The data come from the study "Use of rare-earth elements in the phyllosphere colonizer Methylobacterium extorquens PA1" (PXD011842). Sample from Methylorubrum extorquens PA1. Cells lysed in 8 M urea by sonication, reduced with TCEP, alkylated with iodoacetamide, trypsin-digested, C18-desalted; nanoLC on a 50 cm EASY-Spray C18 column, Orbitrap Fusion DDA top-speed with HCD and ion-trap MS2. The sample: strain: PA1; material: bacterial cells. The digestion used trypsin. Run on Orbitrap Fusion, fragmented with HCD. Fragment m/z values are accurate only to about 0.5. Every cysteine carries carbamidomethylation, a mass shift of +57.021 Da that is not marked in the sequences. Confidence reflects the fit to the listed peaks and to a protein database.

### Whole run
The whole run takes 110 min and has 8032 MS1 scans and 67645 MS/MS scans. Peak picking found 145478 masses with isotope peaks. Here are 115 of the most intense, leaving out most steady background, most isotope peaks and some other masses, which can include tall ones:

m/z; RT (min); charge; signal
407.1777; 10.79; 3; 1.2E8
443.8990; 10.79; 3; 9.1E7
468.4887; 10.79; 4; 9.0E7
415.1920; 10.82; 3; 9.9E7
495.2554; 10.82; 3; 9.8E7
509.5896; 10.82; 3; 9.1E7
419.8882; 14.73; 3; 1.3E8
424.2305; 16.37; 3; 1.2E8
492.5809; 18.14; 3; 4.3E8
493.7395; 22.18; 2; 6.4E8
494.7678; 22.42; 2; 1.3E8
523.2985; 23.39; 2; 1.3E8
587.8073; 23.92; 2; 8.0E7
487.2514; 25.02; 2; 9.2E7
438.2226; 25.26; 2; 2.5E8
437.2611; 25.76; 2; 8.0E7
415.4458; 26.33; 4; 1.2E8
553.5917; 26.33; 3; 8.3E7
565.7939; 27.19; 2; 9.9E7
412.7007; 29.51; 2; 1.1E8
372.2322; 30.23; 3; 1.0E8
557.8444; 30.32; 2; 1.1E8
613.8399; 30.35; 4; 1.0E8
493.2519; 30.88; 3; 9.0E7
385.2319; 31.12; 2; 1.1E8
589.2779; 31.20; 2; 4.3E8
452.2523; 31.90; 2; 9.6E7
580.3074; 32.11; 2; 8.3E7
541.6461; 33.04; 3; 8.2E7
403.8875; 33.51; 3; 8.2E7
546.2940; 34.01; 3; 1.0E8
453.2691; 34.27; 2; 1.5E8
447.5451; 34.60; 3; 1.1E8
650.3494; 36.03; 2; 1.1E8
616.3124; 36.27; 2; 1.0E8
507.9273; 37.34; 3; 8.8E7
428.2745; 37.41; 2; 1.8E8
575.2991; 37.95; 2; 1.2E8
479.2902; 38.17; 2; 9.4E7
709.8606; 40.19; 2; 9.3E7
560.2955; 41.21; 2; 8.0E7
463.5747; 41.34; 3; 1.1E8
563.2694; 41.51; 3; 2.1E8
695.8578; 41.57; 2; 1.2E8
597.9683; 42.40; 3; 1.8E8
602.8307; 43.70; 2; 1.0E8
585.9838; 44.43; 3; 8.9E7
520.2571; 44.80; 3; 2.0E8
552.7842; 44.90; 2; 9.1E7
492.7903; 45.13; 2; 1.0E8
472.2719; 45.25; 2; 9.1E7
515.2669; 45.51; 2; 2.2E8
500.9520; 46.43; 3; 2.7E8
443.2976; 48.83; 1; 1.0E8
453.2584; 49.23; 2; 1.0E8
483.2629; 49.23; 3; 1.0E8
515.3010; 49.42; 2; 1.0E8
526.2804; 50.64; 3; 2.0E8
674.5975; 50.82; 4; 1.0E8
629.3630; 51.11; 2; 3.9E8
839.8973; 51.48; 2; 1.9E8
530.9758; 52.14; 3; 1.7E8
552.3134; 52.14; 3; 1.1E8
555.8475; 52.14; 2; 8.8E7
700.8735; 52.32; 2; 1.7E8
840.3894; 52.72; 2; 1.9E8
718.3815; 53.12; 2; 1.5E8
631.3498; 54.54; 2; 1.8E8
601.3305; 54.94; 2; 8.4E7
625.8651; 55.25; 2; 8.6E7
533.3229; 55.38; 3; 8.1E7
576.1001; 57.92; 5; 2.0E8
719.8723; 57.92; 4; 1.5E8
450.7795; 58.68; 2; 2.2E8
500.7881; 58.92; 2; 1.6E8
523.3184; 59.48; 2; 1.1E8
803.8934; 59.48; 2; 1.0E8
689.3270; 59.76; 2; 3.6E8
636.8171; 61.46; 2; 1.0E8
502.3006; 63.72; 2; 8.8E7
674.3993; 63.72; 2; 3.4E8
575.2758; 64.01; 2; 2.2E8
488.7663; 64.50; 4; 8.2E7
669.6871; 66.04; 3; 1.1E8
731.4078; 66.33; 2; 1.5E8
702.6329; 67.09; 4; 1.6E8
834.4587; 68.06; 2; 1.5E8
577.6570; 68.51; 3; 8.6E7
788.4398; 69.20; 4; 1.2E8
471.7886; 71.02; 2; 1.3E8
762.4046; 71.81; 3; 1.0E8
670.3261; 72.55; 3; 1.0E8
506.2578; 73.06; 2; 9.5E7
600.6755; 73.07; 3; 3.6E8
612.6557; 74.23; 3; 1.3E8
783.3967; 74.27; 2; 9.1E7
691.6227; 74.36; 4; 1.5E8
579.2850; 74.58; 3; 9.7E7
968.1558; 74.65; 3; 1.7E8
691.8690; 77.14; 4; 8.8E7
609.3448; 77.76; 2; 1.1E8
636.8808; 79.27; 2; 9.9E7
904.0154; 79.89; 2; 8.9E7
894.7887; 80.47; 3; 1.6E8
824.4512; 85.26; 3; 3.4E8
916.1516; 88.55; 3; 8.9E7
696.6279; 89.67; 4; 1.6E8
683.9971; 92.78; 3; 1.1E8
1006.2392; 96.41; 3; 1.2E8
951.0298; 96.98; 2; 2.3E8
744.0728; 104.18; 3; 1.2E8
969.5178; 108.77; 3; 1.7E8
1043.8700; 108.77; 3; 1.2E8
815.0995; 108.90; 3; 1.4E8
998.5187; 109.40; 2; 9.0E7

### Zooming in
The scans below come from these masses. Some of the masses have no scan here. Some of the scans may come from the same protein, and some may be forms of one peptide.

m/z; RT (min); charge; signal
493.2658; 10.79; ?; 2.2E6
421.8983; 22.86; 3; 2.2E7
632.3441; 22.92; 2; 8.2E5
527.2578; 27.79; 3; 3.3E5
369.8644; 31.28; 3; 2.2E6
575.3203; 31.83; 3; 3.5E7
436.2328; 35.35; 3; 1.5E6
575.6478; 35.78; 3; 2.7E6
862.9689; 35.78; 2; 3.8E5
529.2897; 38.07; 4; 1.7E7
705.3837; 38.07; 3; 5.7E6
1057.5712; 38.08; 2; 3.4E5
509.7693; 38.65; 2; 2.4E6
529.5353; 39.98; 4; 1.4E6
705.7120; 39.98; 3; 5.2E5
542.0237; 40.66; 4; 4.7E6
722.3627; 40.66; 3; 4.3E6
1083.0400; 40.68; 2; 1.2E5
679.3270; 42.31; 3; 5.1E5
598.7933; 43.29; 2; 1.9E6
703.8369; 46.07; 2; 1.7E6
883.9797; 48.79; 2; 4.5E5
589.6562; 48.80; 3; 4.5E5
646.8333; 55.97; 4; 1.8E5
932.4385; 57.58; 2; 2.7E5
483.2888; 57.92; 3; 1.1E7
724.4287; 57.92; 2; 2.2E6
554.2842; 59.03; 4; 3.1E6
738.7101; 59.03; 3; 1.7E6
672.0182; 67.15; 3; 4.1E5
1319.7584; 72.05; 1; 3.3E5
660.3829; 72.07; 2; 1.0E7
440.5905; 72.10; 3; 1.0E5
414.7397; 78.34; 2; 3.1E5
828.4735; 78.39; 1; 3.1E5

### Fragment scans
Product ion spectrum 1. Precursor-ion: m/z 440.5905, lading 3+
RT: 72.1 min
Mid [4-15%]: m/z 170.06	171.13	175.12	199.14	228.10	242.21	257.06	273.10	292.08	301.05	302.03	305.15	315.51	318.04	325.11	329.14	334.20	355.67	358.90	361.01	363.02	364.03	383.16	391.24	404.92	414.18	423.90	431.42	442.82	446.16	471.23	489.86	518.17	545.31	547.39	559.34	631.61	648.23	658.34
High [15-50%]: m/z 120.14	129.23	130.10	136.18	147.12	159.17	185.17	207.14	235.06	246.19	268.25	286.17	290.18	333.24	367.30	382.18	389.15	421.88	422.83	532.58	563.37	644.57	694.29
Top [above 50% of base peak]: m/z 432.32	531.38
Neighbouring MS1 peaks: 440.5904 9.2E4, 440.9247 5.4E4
Best match: YAGVGDIIVVSVK, 0.99
Assigned peaks: 136.18 [imm Y] | 147.12 [y1] | 207.14 [a2] | 235.06 [b2] | 246.19 [y2] | 292.08 [b3] | 333.24 [y3] | 391.24 [b4] | 432.32 [y4] | 531.38 [y5] | 563.37 [b6] | 644.57 [y6]

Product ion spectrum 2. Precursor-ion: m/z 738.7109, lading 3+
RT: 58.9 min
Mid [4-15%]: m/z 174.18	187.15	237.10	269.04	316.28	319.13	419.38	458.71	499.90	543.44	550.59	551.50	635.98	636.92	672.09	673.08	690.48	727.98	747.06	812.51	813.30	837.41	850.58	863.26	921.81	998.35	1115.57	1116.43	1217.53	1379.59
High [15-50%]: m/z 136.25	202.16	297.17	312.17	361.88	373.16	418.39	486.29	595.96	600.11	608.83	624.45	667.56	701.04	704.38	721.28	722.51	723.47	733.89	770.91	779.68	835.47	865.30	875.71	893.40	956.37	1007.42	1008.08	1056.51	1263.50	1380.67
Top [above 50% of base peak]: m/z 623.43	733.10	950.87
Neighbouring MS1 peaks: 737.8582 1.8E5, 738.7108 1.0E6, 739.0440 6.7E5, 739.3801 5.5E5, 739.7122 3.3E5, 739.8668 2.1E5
Best match: NSIDIDREGDTYIVHLPTR, 0.99
Assigned peaks: 136.25 [imm Y] | 174.18 [a2] | 187.15 [y3^2+] | 202.16 [b2] | 297.17 [b3-18] | 373.16 [y3] | 418.39 [y7^2+] | 486.29 [y4] | 499.90 [y8^2+] | 543.44 [b5] | 550.59 [y9^2+] | 595.96 [y15^3+] | 608.83 [b11^2+] | 623.43 [y5] | 624.45 [y5 isotope] | 690.48 [b12^2+] | 701.04 [y12^2+ or y18^3+] | 722.51 [y6] | 733.10 [parent-18^3+] | 747.06 [b13^2+] | 835.47 [y7] | 865.30 [b15^2+] | 893.40 [y15^2+] | 921.81 [b16^2+] | 950.87 [y16^2+] | 1007.42 [y17^2+] | 1115.57 [b10] | 1379.59 [b12]

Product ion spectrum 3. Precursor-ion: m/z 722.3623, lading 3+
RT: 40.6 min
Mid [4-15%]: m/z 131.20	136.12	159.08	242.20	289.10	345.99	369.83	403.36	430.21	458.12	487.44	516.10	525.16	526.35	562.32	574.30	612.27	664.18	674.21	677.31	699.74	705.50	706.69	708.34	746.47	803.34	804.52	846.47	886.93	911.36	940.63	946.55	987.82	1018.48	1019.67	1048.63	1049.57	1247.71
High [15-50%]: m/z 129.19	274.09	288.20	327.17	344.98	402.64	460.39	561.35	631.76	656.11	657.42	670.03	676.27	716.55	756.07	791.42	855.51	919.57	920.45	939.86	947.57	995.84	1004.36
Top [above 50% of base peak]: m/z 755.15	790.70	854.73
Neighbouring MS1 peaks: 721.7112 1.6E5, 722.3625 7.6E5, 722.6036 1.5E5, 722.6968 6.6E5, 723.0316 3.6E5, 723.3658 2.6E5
Best match: SADALKAPTYVEDKDSGELR, 0.99
Assigned peaks: 131.20 [a2] | 136.12 [imm Y] | 159.08 [b2] | 274.09 [b3] | 288.20 [y2] | 327.17 [b4-18] | 430.21 [a5] | 458.12 [b5] | 460.39 [y8^2+] | 561.35 [y5] | 562.32 [y5 isotope] | 574.30 [y10^2+] | 656.11 [y11^2+] | 657.42 [b7] | 670.03 [y18^3+] | 676.27 [y6] | 677.31 [y6 isotope] | 716.55 [parent-18^3+] | 755.15 [y13^2+] | 790.70 [y14^2+] | 803.34 [b15^2+] | 804.52 [y7] | 846.47 [b16^2+] | 854.73 [y15^2+] | 911.36 [y16^2+] | 919.57 [y8] | 920.45 [y8 isotope] | 946.55 [y17^2+] | 1004.36 [y18^2+] | 1018.48 [b10] | 1048.63 [y9]

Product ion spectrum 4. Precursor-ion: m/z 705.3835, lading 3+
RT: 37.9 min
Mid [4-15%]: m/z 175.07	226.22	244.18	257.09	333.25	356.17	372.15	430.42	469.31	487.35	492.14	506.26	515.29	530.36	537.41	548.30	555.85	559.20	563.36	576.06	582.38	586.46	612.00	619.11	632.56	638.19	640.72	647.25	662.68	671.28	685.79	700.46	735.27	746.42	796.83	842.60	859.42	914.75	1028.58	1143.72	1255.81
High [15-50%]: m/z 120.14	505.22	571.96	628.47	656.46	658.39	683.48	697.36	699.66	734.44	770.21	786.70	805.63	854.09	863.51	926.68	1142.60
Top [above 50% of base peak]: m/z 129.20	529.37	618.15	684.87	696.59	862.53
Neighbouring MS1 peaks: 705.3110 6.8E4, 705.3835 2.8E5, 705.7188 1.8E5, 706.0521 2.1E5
Best match: FDKNAAVLINNQKEPVGTR, 0.99
Assigned peaks: 120.14 [imm F] | 175.07 [y1] | 333.25 [y3] | 430.42 [b8^2+] | 505.22 [b4] | 529.37 [y5] | 530.36 [y5 isotope] | 548.30 [a5] | 571.96 [y10^2+] | 618.15 [y17^3+] | 628.47 [y11^2+] | 647.25 [b6] | 658.39 [y6] | 684.87 [y12^2+] | 699.66 [parent-18^3+] | 734.44 [y13^2+] | 746.42 [b7] | 770.21 [y14^2+] | 805.63 [y15^2+] | 859.42 [b8] | 862.53 [y16^2+] | 926.68 [y17^2+] | 1028.58 [y9] | 1142.60 [y10] | 1143.72 [y10 isotope] | 1255.81 [y11]

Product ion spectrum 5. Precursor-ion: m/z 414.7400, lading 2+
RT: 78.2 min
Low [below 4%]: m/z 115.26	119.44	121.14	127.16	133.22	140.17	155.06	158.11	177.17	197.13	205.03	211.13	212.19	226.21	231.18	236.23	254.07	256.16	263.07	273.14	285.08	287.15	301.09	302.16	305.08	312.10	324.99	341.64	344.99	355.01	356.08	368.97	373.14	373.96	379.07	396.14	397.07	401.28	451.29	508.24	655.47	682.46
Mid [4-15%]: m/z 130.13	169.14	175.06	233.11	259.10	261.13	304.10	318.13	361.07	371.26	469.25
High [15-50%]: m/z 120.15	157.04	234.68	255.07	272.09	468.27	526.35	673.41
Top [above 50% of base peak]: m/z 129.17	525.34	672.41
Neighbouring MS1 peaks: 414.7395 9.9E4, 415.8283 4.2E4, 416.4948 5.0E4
Best match: (+43.01)-IFGPVPR, 0.85
Assigned peaks: 120.15 [imm F] | 129.17 [a1] | 157.04 [b1] | 175.06 [y1] | 234.68 [y4^2+] | 254.07 [y2-18] | 255.07 [y2-17] | 263.07 [y5^2+] | 272.09 [y2] | 304.10 [b2] | 361.07 [b3] | 371.26 [y3] | 468.27 [y4] | 469.25 [y4 isotope] | 508.24 [y5-17] | 525.34 [y5] | 526.35 [y5 isotope] | 672.41 [y6] | 673.41 [y6 isotope]

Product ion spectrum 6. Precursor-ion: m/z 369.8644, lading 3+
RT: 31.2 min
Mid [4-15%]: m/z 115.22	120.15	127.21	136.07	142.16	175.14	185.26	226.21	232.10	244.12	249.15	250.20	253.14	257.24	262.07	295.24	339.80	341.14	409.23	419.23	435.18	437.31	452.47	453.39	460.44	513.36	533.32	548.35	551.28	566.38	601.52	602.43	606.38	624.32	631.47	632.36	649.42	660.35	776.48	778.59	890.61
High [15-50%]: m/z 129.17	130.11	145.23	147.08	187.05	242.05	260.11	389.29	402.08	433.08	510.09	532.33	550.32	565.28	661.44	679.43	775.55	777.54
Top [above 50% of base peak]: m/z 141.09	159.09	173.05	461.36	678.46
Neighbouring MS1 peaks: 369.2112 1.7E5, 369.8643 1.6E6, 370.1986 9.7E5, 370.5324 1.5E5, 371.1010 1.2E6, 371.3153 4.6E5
Best match: ADGSVIRFDK, 0.99
Assigned peaks: 120.15 [imm F] | 129.17 [y1-18] | 130.11 [y1-17] | 147.08 [y1] | 159.09 [a2] | 187.05 [b2] | 244.12 [b3] | 262.07 [y2] | 339.80 [y5^2+] | 389.29 [y6^2+] | 409.23 [y3] | 433.08 [y7^2+] | 461.36 [y8^2+] | 565.28 [y4] | 566.38 [y4 isotope] | 678.46 [y5] | 777.54 [y6] | 778.59 [y6 isotope]

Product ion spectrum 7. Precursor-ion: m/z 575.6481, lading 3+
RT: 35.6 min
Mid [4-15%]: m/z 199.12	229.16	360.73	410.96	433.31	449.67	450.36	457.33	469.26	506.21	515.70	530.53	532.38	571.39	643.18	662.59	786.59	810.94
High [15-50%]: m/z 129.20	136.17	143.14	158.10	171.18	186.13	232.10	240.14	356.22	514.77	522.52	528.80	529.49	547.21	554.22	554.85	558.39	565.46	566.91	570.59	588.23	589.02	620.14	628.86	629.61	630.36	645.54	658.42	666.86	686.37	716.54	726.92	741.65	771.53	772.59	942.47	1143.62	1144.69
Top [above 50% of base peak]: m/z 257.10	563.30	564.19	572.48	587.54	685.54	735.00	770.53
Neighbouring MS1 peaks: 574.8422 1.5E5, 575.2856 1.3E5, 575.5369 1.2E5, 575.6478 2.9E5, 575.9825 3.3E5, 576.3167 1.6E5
Compared with scan 4, the neutral mass is about 389.21 Da lighter. The peaks in common include that scan's y5, y6, y11^2+ and y14^2+.
Best match: NAAVLIN(+0.98)NQKEPVGTR, 0.80; else NAAVLINN(+0.98)QKEPVGTR, 0.15
Assigned peaks for the first candidate: 158.10 [a2] | 186.13 [b2] | 229.16 [a3] | 240.14 [b3-17] | 257.10 [b3] | 356.22 [b4] | 469.26 [b5] | 514.77 [y9^2+] | 529.49 [y5] | 565.46 [b6-17] | 572.48 [y10^2+] | 628.86 [y11^2+] | 658.42 [y6] | 685.54 [y12^2+] | 716.54 [b14-18^2+] | 735.00 [y13^2+] | 770.53 [y14^2+] | 786.59 [y7] | 1143.62 [y10]

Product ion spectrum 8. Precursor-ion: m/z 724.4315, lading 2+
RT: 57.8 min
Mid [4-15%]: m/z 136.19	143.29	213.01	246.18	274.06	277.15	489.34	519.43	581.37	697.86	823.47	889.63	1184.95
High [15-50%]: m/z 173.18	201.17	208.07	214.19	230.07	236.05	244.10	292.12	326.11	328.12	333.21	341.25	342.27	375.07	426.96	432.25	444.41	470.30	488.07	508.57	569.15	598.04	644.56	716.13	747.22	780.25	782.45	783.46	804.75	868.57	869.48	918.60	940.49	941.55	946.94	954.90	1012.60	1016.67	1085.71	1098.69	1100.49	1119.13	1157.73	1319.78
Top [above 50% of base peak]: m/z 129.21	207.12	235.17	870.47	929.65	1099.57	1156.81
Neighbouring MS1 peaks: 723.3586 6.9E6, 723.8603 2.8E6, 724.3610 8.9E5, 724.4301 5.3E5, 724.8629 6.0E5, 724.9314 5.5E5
Relative to scan 1, the neutral mass is about 128.10 Da heavier. Recurring here: that scan's y2, y3, y4 and y6. Moved by the same mass: scan 1's b4 to 519.43 (b5 here).
Best match: KYAGVGDIIVVSVK, 0.99
Assigned peaks: 129.21 [y1-18] | 136.19 [imm Y] | 246.18 [y2] | 292.12 [b2] | 333.21 [y3] | 432.25 [y4] | 519.43 [b5] | 644.56 [y6] | 929.65 [y9] | 1016.67 [b10] | 1085.71 [y11] | 1098.69 [b11-17] | 1156.81 [y12] | 1157.73 [y12 isotope] | 1319.78 [y13]

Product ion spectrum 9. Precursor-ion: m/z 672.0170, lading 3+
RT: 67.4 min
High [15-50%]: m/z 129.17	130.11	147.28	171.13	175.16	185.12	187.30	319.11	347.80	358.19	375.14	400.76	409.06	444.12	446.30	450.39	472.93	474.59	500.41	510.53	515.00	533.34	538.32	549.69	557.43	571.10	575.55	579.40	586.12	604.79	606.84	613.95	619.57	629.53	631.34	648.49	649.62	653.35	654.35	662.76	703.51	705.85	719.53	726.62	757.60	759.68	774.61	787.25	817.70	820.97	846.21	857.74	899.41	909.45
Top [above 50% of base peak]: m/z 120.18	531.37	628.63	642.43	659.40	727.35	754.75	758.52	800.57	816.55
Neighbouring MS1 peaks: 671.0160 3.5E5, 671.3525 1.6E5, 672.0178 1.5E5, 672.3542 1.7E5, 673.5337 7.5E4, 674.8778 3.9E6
Best match: GRVFDGPAVEEVVQGVAER, 0.99
Assigned peaks: 120.18 [imm F] | 175.16 [y1] | 375.14 [y3] | 400.76 [b8^2+] | 450.39 [b9^2+] | 515.00 [b10^2+] | 531.37 [y5] | 557.43 [b5-18] | 579.40 [b11^2+] | 653.35 [y18^3+] | 659.40 [y6] | 758.52 [y7] | 759.68 [y7 isotope] | 800.57 [b8]

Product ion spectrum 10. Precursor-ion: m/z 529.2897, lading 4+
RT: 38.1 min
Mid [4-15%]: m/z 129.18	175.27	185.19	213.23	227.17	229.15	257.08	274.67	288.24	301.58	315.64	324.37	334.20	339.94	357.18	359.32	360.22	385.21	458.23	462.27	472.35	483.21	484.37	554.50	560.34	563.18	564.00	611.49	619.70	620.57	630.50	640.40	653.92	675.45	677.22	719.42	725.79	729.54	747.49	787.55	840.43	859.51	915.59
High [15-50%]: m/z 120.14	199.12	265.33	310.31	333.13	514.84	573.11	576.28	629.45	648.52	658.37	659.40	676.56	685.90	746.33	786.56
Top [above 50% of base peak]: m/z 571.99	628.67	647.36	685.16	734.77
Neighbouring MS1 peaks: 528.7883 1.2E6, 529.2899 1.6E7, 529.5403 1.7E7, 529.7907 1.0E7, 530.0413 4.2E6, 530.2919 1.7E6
The same neutral mass as scan 4, in a different charge state and at about the same time. Recurring here: scan 4's b8, y1, y3, y6, y10^2+, y11^2+, y12^2+ and y13^2+.
Best match: FDKNAAVLINNQKEPVGTR, 0.99
Assigned peaks: 120.14 [imm F] | 175.27 [y1] | 265.33 [y5^2+] | 324.37 [b6^2+] | 333.13 [y3] | 458.23 [y8^2+] | 514.84 [y9^2+] | 571.99 [y10^2+] | 576.28 [b5] | 628.67 [y11^2+] | 640.40 [y6-18] | 647.36 [b6] | 648.52 [b6 isotope] | 658.37 [y6] | 685.16 [y12^2+] | 734.77 [y13^2+] | 746.33 [b7] | 747.49 [b7 isotope] | 786.56 [y7] | 787.55 [y7 isotope] | 859.51 [b8]

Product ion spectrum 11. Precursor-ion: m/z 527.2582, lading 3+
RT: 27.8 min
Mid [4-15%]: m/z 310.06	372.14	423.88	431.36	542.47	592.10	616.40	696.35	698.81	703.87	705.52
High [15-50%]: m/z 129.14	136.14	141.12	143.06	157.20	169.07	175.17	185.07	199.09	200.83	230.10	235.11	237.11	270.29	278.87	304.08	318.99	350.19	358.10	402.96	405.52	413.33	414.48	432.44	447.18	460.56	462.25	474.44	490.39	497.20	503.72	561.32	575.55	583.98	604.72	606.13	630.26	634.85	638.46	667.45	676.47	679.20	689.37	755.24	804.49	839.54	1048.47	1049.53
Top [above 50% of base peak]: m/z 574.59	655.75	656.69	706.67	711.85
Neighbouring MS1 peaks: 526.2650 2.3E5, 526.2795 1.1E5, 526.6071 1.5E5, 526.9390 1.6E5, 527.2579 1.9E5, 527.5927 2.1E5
Relative to scan 3, this peptide measures about 585.31 Da lighter. Recurring here: that scan's y5, y6, y7, y8^2+, y9, y10^2+ and y11^2+.
Best match: APTYVEDKDSGELR, 0.99
Assigned peaks: 136.14 [imm Y] | 141.12 [a2] | 169.07 [b2] | 175.17 [y1] | 270.29 [b3 or y2-18] | 402.96 [y7^2+] | 460.56 [y8^2+] | 474.44 [y4] | 503.72 [y13^3+] | 561.32 [y5] | 574.59 [y10^2+] | 655.75 [y11^2+] | 676.47 [y6] | 706.67 [y12^2+] | 804.49 [y7] | 1048.47 [y9] | 1049.53 [y9 isotope]

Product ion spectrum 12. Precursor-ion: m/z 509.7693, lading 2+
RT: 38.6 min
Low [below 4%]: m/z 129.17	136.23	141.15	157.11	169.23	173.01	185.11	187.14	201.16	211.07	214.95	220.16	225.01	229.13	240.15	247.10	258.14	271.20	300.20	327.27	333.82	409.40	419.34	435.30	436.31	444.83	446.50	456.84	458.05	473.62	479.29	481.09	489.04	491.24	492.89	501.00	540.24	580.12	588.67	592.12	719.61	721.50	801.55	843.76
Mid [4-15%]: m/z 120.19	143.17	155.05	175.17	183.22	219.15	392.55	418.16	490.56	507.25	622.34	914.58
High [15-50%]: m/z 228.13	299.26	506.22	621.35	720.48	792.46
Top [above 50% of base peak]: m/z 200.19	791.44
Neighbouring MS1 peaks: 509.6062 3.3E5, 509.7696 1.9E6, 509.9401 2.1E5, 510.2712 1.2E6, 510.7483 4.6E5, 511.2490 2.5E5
Best match: NIAVDAPYR, 0.99
Assigned peaks: 157.11 [y1-18] | 175.17 [y1] | 200.19 [a2] | 211.07 [b2-17] | 228.13 [b2] | 271.20 [a3] | 299.26 [b3] | 418.16 [y3-17] | 435.30 [y3] | 506.22 [y4] | 507.25 [y4 isotope] | 621.35 [y5] | 622.34 [y5 isotope] | 720.48 [y6] | 721.50 [y6 isotope] | 791.44 [y7] | 792.46 [y7 isotope]

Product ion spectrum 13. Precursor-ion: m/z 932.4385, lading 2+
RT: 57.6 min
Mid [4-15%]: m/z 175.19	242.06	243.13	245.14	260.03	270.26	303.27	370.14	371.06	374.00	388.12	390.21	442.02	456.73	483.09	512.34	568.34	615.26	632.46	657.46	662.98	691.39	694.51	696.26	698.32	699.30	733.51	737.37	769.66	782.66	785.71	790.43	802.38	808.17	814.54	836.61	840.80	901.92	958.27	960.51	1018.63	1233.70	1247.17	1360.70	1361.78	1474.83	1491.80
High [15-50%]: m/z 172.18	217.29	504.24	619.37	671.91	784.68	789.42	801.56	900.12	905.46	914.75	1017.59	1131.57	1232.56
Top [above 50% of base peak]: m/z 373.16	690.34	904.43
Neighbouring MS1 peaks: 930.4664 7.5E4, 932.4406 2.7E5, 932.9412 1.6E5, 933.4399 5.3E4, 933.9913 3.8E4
Best match: MIQMQTNLDVADNSGAR, 0.99
Assigned peaks: 175.19 [y1] | 217.29 [a2] | 245.14 [b2] | 303.27 [y3] | 373.16 [b3] | 374.00 [b3 isotope] | 390.21 [y4] | 504.24 [y5 or b4] | 615.26 [b5-17] | 619.37 [y6] | 632.46 [b5] | 690.34 [y7] | 691.39 [y7 isotope] | 733.51 [b6] | 737.37 [y14-18^2+] | 789.42 [y8] | 790.43 [y8 isotope] | 801.56 [y15-18^2+] | 904.43 [y9] | 905.46 [y9 isotope] | 960.51 [b8] | 1017.59 [y10] | 1018.63 [y10 isotope] | 1131.57 [y11] | 1232.56 [y12] | 1233.70 [y12 isotope] | 1360.70 [y13] | 1361.78 [y13 isotope] | 1491.80 [y14]

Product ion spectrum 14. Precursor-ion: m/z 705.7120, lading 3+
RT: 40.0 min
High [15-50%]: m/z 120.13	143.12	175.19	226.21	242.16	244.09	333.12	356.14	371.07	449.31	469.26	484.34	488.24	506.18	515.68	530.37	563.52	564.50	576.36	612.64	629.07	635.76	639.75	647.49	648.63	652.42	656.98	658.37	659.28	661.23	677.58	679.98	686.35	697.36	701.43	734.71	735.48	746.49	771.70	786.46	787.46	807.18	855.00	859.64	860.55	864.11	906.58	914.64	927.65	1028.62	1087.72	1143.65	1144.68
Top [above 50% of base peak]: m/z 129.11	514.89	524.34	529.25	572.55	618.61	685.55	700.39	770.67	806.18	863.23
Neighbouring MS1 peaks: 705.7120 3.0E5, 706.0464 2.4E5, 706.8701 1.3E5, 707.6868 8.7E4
Relative to scan 10, the neutral mass is about 0.98 Da heavier. Recurring here: scan 10's b8, y1, y3, y6, y7, y9^2+, y11^2+ and y12^2+.
Best match: FDKNAAVLIN(+0.98)NQKEPVGTR, 0.98
Assigned peaks: 120.13 [imm F] | 175.19 [y1] | 333.12 [y3] | 488.24 [b4-17] | 514.89 [y9^2+] | 529.25 [y5] | 530.37 [y5 isotope] | 563.52 [y10-18^2+] | 572.55 [y10^2+] | 576.36 [b5] | 618.61 [y17^3+] | 629.07 [y11^2+] | 647.49 [b6] | 658.37 [y6] | 659.28 [y6 isotope] | 685.55 [y12^2+] | 746.49 [b7] | 770.67 [y14^2+] | 786.46 [y7] | 787.46 [y7 isotope] | 806.18 [y15^2+] | 859.64 [b8] | 860.55 [b8 isotope] | 863.23 [y16^2+] | 914.64 [y8] | 1028.62 [y9] | 1087.72 [b10] | 1143.65 [y10] | 1144.68 [y10 isotope]

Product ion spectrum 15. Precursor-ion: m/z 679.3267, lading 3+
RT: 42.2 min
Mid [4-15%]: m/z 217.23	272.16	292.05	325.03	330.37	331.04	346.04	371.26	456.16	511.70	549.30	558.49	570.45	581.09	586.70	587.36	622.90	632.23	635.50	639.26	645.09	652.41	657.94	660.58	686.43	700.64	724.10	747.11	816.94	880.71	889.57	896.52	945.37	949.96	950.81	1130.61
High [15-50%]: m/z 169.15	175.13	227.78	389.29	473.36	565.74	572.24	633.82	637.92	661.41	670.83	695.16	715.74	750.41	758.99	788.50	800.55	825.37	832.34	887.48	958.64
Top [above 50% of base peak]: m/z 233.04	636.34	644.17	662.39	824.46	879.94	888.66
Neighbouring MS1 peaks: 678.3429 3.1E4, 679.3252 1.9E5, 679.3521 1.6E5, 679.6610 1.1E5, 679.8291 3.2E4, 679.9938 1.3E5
Best match: M(+15.99)IQMQTNLDVADNSGARR, 0.98
Assigned peaks: 175.13 [y1] | 233.04 [a2] | 331.04 [y2 or y6^2+] | 371.26 [b3-18] | 389.29 [b3] | 473.36 [y9^2+] | 644.17 [y12^2+] | 695.16 [y13^2+] | 758.99 [y14^2+] | 824.46 [y15^2+] | 888.66 [y16^2+] | 945.37 [y9 or y17^2+]

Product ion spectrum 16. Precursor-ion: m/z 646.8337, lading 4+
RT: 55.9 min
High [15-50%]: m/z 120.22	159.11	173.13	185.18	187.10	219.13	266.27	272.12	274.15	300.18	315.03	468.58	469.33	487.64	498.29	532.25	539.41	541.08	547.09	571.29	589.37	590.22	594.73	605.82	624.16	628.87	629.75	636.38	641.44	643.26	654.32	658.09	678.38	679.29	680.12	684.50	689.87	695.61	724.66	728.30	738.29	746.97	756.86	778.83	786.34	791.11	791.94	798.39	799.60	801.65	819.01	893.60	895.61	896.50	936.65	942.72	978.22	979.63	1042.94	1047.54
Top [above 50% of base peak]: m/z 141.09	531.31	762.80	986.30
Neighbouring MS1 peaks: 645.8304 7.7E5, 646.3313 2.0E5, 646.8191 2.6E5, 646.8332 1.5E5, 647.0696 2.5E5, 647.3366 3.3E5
Best match: VLSIQSHVAYGHVGNSSAVFPMQR, 0.90
Assigned peaks: 120.22 [imm F] | 185.18 [a2] | 266.27 [y4^2+] | 272.12 [a3] | 300.18 [b3] | 468.58 [b9^2+ or y8^2+] | 531.31 [y4] | 532.25 [y4 isotope] | 636.38 [b19^3+] | 678.38 [y5] | 679.29 [y5 isotope] | 724.66 [b14^2+ or y20^3+] | 762.80 [y21^3+] | 895.61 [b18-18^2+]

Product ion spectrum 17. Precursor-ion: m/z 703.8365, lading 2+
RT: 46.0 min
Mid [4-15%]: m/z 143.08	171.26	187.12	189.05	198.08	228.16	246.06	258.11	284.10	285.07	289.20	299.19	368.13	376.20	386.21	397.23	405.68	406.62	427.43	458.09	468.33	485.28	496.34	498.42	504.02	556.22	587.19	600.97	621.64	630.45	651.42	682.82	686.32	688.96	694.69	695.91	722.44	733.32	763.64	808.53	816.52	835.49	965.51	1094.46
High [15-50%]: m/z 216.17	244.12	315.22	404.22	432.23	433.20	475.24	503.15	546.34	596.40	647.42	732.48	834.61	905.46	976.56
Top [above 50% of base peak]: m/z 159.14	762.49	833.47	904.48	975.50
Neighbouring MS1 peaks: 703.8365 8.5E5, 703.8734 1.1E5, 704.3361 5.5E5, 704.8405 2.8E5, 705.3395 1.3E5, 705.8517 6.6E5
Best match: STGWAAADTLGSNR, 0.99
Assigned peaks: 159.14 [imm W] | 171.26 [b2-18] | 189.05 [b2] | 228.16 [b3-18] | 246.06 [b3] | 289.20 [y2] | 376.20 [y3] | 404.22 [a4] | 432.23 [b4] | 433.20 [y4] | 475.24 [a5] | 485.28 [b5-18] | 503.15 [b5] | 546.34 [y5] | 556.22 [b6-18] | 600.97 [y12-18^2+] | 630.45 [y6-17] | 647.42 [y6] | 651.42 [y13-18^2+] | 762.49 [y7] | 763.64 [y7 isotope] | 816.52 [y8-17] | 833.47 [y8] | 834.61 [y8 isotope] | 904.48 [y9] | 905.46 [y9 isotope] | 975.50 [y10] | 976.56 [y10 isotope]

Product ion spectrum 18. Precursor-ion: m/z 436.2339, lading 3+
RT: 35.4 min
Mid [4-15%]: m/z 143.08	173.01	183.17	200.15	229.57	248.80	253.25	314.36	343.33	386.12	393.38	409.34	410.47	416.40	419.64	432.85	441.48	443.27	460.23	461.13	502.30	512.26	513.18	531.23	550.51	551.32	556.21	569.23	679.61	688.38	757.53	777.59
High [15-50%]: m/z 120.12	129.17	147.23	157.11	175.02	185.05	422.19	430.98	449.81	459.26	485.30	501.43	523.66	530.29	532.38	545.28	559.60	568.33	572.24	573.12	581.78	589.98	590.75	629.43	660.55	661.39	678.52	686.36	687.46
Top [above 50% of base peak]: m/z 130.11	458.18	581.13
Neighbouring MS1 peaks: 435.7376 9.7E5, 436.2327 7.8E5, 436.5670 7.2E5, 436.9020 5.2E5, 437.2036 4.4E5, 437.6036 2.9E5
Against scan 6, the neutral mass is about 199.11 Da heavier. Recurring here: scan 6's y1, y3, y5, y6 and y7^2+. Shifted by that mass: scan 6's b2 to 386.12 (b3 here), b3 to 443.27 (b4 here).
Best match: (+43.01)-RADGSVIRFDK, 0.85
Assigned peaks: 120.12 [imm F] | 129.17 [y1-18] | 147.23 [y1] | 200.15 [b1] | 253.25 [b2-18] | 386.12 [b3] | 409.34 [y3] | 432.85 [y7^2+] | 443.27 [b4] | 449.81 [b8^2+] | 523.66 [b9^2+] | 530.29 [b5] | 581.13 [b10^2+] | 629.43 [b6] | 678.52 [y5] | 777.59 [y6]

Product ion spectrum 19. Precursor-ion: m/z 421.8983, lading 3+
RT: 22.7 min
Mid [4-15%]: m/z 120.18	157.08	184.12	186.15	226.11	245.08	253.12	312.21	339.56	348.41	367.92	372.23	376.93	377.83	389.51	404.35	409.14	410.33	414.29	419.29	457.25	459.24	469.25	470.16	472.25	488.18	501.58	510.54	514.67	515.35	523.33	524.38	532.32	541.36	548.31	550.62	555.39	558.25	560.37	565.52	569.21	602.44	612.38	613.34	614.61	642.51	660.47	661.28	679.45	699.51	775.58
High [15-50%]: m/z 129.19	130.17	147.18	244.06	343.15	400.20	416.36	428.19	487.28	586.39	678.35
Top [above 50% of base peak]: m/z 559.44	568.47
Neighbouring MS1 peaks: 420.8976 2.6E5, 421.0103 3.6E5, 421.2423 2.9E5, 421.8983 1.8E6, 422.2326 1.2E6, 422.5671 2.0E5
Relative to scan 18, this peptide measures about 43.01 Da lighter. The peaks in common include that scan's y1 and y5. Moved by the same mass, divided by the ion's charge: scan 18's b3 to 343.15, b4 to 400.20, b5 to 487.28, b6 to 586.39, b8^2+ to 428.19.
Best match: RADGSVIRFDK, 0.99
Assigned peaks: 120.18 [imm F] | 129.19 [a1 or y1-18] | 130.17 [y1-17] | 147.18 [y1] | 343.15 [b3] | 372.23 [a4] | 389.51 [y6^2+] | 400.20 [b4] | 419.29 [b8-18^2+] | 428.19 [b8^2+] | 469.25 [b5-18] | 487.28 [b5] | 488.18 [b5 isotope] | 548.31 [y4-17] | 559.44 [b10^2+] | 586.39 [b6] | 660.47 [y5-18] | 678.35 [y5] | 679.45 [y5 isotope] | 699.51 [b7]

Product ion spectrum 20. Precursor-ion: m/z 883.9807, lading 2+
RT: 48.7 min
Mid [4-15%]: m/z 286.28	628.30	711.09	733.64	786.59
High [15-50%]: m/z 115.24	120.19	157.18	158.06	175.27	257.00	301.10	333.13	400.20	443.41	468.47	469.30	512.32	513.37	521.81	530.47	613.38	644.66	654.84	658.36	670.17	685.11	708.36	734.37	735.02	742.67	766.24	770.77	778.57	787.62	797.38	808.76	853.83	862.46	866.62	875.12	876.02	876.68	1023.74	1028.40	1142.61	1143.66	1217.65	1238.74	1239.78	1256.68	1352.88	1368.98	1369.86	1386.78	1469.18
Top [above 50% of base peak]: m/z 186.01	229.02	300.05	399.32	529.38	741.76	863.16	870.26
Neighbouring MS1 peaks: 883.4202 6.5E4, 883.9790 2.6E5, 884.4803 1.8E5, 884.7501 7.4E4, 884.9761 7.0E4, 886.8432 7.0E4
Against scan 4, the neutral mass is about 347.18 Da lighter. Recurring here: scan 4's y3, y5, y6, y9, y10, y11^2+, y12^2+ and y13^2+. Moved by the same mass: that scan's b4 to 158.06 (b1 here), b6 to 300.05 (b3 here), b7 to 399.32 (b4 here), b8 to 512.32 (b5 here).
Best match: (+43.01)-NAAVLINNQKEPVGTR, 0.90
Assigned peaks: 157.18 [y1-18] | 158.06 [b1] | 175.27 [y1] | 229.02 [b2] | 300.05 [b3] | 333.13 [y3] | 399.32 [b4] | 400.20 [b4 isotope] | 512.32 [b5] | 529.38 [y5] | 628.30 [y11^2+] | 658.36 [y6] | 685.11 [y12^2+] | 734.37 [y13^2+] | 786.59 [y7] | 875.12 [parent-18^2+] | 1028.40 [y9] | 1142.61 [y10] | 1143.66 [y10 isotope] | 1238.74 [b11] | 1239.78 [b11 isotope] | 1368.98 [y12]

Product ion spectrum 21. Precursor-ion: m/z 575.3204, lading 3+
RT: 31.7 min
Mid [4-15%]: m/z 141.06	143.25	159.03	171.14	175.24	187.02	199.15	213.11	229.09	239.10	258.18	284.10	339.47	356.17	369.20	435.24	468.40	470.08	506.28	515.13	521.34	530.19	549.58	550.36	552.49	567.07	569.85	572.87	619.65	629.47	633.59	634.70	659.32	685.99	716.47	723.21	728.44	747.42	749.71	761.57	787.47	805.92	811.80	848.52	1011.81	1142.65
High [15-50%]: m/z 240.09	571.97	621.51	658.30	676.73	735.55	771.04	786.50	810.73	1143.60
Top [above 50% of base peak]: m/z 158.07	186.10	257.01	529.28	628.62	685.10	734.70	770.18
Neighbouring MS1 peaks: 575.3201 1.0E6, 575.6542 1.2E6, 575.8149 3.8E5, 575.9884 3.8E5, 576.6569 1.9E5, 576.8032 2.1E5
Against scan 20, the neutral mass is about 43.01 Da lighter. The peaks in common include scan 20's y1, y5, y6, y7, y10, y11^2+, y12^2+ and y13^2+. Moved by the same mass: that scan's b2 to 186.10, b3 to 257.01, b4 to 356.17.
Best match: NAAVLINNQKEPVGTR, 0.99
Assigned peaks: 158.07 [a2] | 175.24 [y1] | 186.10 [b2] | 229.09 [a3] | 239.10 [b3-18] | 240.09 [b3-17] | 257.01 [b3] | 356.17 [b4] | 470.08 [b9^2+] | 515.13 [y9^2+] | 529.28 [y5] | 530.19 [y5 isotope] | 571.97 [y10^2+] | 628.62 [y11^2+] | 658.30 [y6] | 659.32 [y6 isotope] | 685.10 [y12^2+] | 734.70 [y13^2+] | 770.18 [y14^2+] | 786.50 [y7] | 787.47 [y7 isotope] | 805.92 [y15^2+] | 1142.65 [y10]

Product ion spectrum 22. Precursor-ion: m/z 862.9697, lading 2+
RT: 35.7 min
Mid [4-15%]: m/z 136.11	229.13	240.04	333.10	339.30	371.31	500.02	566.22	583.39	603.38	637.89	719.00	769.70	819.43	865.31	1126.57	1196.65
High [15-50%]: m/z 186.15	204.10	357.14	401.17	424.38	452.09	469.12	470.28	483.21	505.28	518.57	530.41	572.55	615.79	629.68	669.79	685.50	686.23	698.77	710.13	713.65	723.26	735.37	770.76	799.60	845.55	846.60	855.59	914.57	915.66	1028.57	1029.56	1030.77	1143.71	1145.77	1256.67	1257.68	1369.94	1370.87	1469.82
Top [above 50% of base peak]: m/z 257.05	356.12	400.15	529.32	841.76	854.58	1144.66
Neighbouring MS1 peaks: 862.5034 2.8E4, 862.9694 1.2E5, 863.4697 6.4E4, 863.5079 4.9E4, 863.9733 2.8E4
Relative to scan 21, this peptide measures about 0.99 Da heavier. The peaks in common include that scan's b2, b3, b4, y5 and y12^2+.
Best match: NAAVLINN(+0.98)QKEPVGTR, 0.60; else NAAVLIN(+0.98)NQKEPVGTR, 0.25; else NAAVLINNQ(+0.98)KEPVGTR, 0.15
Assigned peaks for the first candidate: 186.15 [b2] | 229.13 [a3] | 240.04 [b3-17] | 257.05 [b3] | 333.10 [y3] | 339.30 [b4-17] | 356.12 [b4] | 452.09 [b5-17] | 469.12 [b5] | 529.32 [y5] | 572.55 [y10^2+] | 685.50 [y12^2+] | 735.37 [y13^2+] | 770.76 [y14^2+] | 914.57 [y8] | 1126.57 [y10-17] | 1143.71 [y10] | 1196.65 [b11] | 1256.67 [y11] | 1369.94 [y12]

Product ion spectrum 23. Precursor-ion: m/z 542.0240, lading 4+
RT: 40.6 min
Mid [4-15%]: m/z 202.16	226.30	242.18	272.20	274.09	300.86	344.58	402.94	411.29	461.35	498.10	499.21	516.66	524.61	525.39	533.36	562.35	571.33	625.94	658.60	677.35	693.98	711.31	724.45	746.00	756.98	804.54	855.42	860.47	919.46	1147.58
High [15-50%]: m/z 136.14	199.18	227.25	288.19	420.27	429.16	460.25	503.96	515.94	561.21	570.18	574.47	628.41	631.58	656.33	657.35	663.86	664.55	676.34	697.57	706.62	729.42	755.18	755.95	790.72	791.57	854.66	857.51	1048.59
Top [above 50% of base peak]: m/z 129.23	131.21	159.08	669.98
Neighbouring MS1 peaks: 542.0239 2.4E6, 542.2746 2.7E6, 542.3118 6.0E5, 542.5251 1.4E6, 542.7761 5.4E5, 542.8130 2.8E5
Same neutral mass as scan 3, in a different charge state and at about the same time. Recurring here: that scan's y8, y8^2+, y9, y10^2+, y13^2+, y14^2+, y15^2+ and y18^3+.
Best match: SADALKAPTYVEDKDSGELR, 0.99
Assigned peaks: 131.21 [a2] | 136.14 [imm Y] | 159.08 [b2] | 274.09 [b3] | 288.19 [y2] | 402.94 [y7^2+] | 460.25 [y8^2+] | 561.21 [y5] | 562.35 [y5 isotope] | 570.18 [y15^3+] | 574.47 [y10^2+] | 631.58 [y17^3+] | 664.55 [b19^3+] | 669.98 [y18^3+] | 676.34 [y6] | 677.35 [y6 isotope] | 706.62 [y12^2+] | 755.18 [y13^2+] | 790.72 [y14^2+] | 804.54 [y7] | 854.66 [y15^2+] | 919.46 [y8] | 1048.59 [y9] | 1147.58 [y10]

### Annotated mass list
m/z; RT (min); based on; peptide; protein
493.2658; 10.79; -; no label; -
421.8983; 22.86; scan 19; RADGSVIRFDK; rplN
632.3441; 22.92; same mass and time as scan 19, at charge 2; RADGSVIRFDK; rplN
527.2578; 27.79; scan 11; APTYVEDKDSGELR; rpmF
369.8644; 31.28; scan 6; ADGSVIRFDK; rplN
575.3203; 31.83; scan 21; NAAVLINNQKEPVGTR; rplN
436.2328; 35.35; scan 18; (+43.01)-RADGSVIRFDK; rplN
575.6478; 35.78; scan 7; NAAVLIN(+0.98)NQKEPVGTR (site uncertain); rplN
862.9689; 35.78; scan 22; NAAVLINN(+0.98)QKEPVGTR (site uncertain); rplN
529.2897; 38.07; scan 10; FDKNAAVLINNQKEPVGTR; rplN
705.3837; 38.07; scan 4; FDKNAAVLINNQKEPVGTR; rplN
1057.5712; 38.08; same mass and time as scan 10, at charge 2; FDKNAAVLINNQKEPVGTR; rplN
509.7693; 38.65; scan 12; NIAVDAPYR; nuoI
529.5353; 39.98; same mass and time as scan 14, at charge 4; FDKNAAVLIN(+0.98)NQKEPVGTR; rplN
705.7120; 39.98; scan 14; FDKNAAVLIN(+0.98)NQKEPVGTR; rplN
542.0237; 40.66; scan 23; SADALKAPTYVEDKDSGELR; rpmF
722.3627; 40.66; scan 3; SADALKAPTYVEDKDSGELR; rpmF
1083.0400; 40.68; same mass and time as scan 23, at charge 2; SADALKAPTYVEDKDSGELR; rpmF
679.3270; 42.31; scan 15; M(+15.99)IQMQTNLDVADNSGARR; rplN
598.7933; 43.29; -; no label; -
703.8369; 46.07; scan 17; STGWAAADTLGSNR; SPOR domain-containing protein (A0A1S1P7B6)
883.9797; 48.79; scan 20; (+43.01)-NAAVLINNQKEPVGTR; rplN
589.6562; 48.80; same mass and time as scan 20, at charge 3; (+43.01)-NAAVLINNQKEPVGTR; rplN
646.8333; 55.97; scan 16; VLSIQSHVAYGHVGNSSAVFPMQR; pdxY
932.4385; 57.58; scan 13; MIQMQTNLDVADNSGAR; rplN
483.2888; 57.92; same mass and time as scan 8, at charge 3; KYAGVGDIIVVSVK; rplN
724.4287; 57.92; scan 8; KYAGVGDIIVVSVK; rplN
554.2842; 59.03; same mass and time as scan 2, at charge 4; NSIDIDREGDTYIVHLPTR; SPOR domain-containing protein (A0A1S1P7B6)
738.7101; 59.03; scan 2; NSIDIDREGDTYIVHLPTR; SPOR domain-containing protein (A0A1S1P7B6)
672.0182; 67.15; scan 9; GRVFDGPAVEEVVQGVAER; pdxY
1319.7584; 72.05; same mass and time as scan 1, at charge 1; YAGVGDIIVVSVK; rplN
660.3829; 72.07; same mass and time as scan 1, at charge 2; YAGVGDIIVVSVK; rplN
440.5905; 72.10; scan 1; YAGVGDIIVVSVK; rplN
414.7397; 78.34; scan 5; (+43.01)-IFGPVPR; rplN
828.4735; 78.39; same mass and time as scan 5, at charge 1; (+43.01)-IFGPVPR; rplN

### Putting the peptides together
- Scans 1, 4, 5, 6, 7, 8, 10, 13, 14, 15, 18, 19, 20, 21 and 22: 9 peptides of Large ribosomal subunit protein uL14 (rplN, A9W4T0, Methylorubrum extorquens). These scans cover residues 1-18, 31-44 and 71-104 of its 122 residues.
- Scans 2 and 17: 2 peptides of SPOR domain-containing protein (BK022_16450, A0A1S1P7B6, Methylorubrum extorquens). These scans cover residues 33-51 and 73-86 of its 107 residues.
- Scans 3, 11 and 23: 2 peptides of Large ribosomal subunit protein bL32 (rpmF, A9W7T2, Methylorubrum extorquens). These scans cover residues 18-37 of its 62 residues.
- Scans 9 and 16: 2 peptides of pyridoxal kinase (pdxY, A0AAX3WA12, Methylorubrum extorquens). These scans cover residues 3-26 and 50-68 of its 283 residues.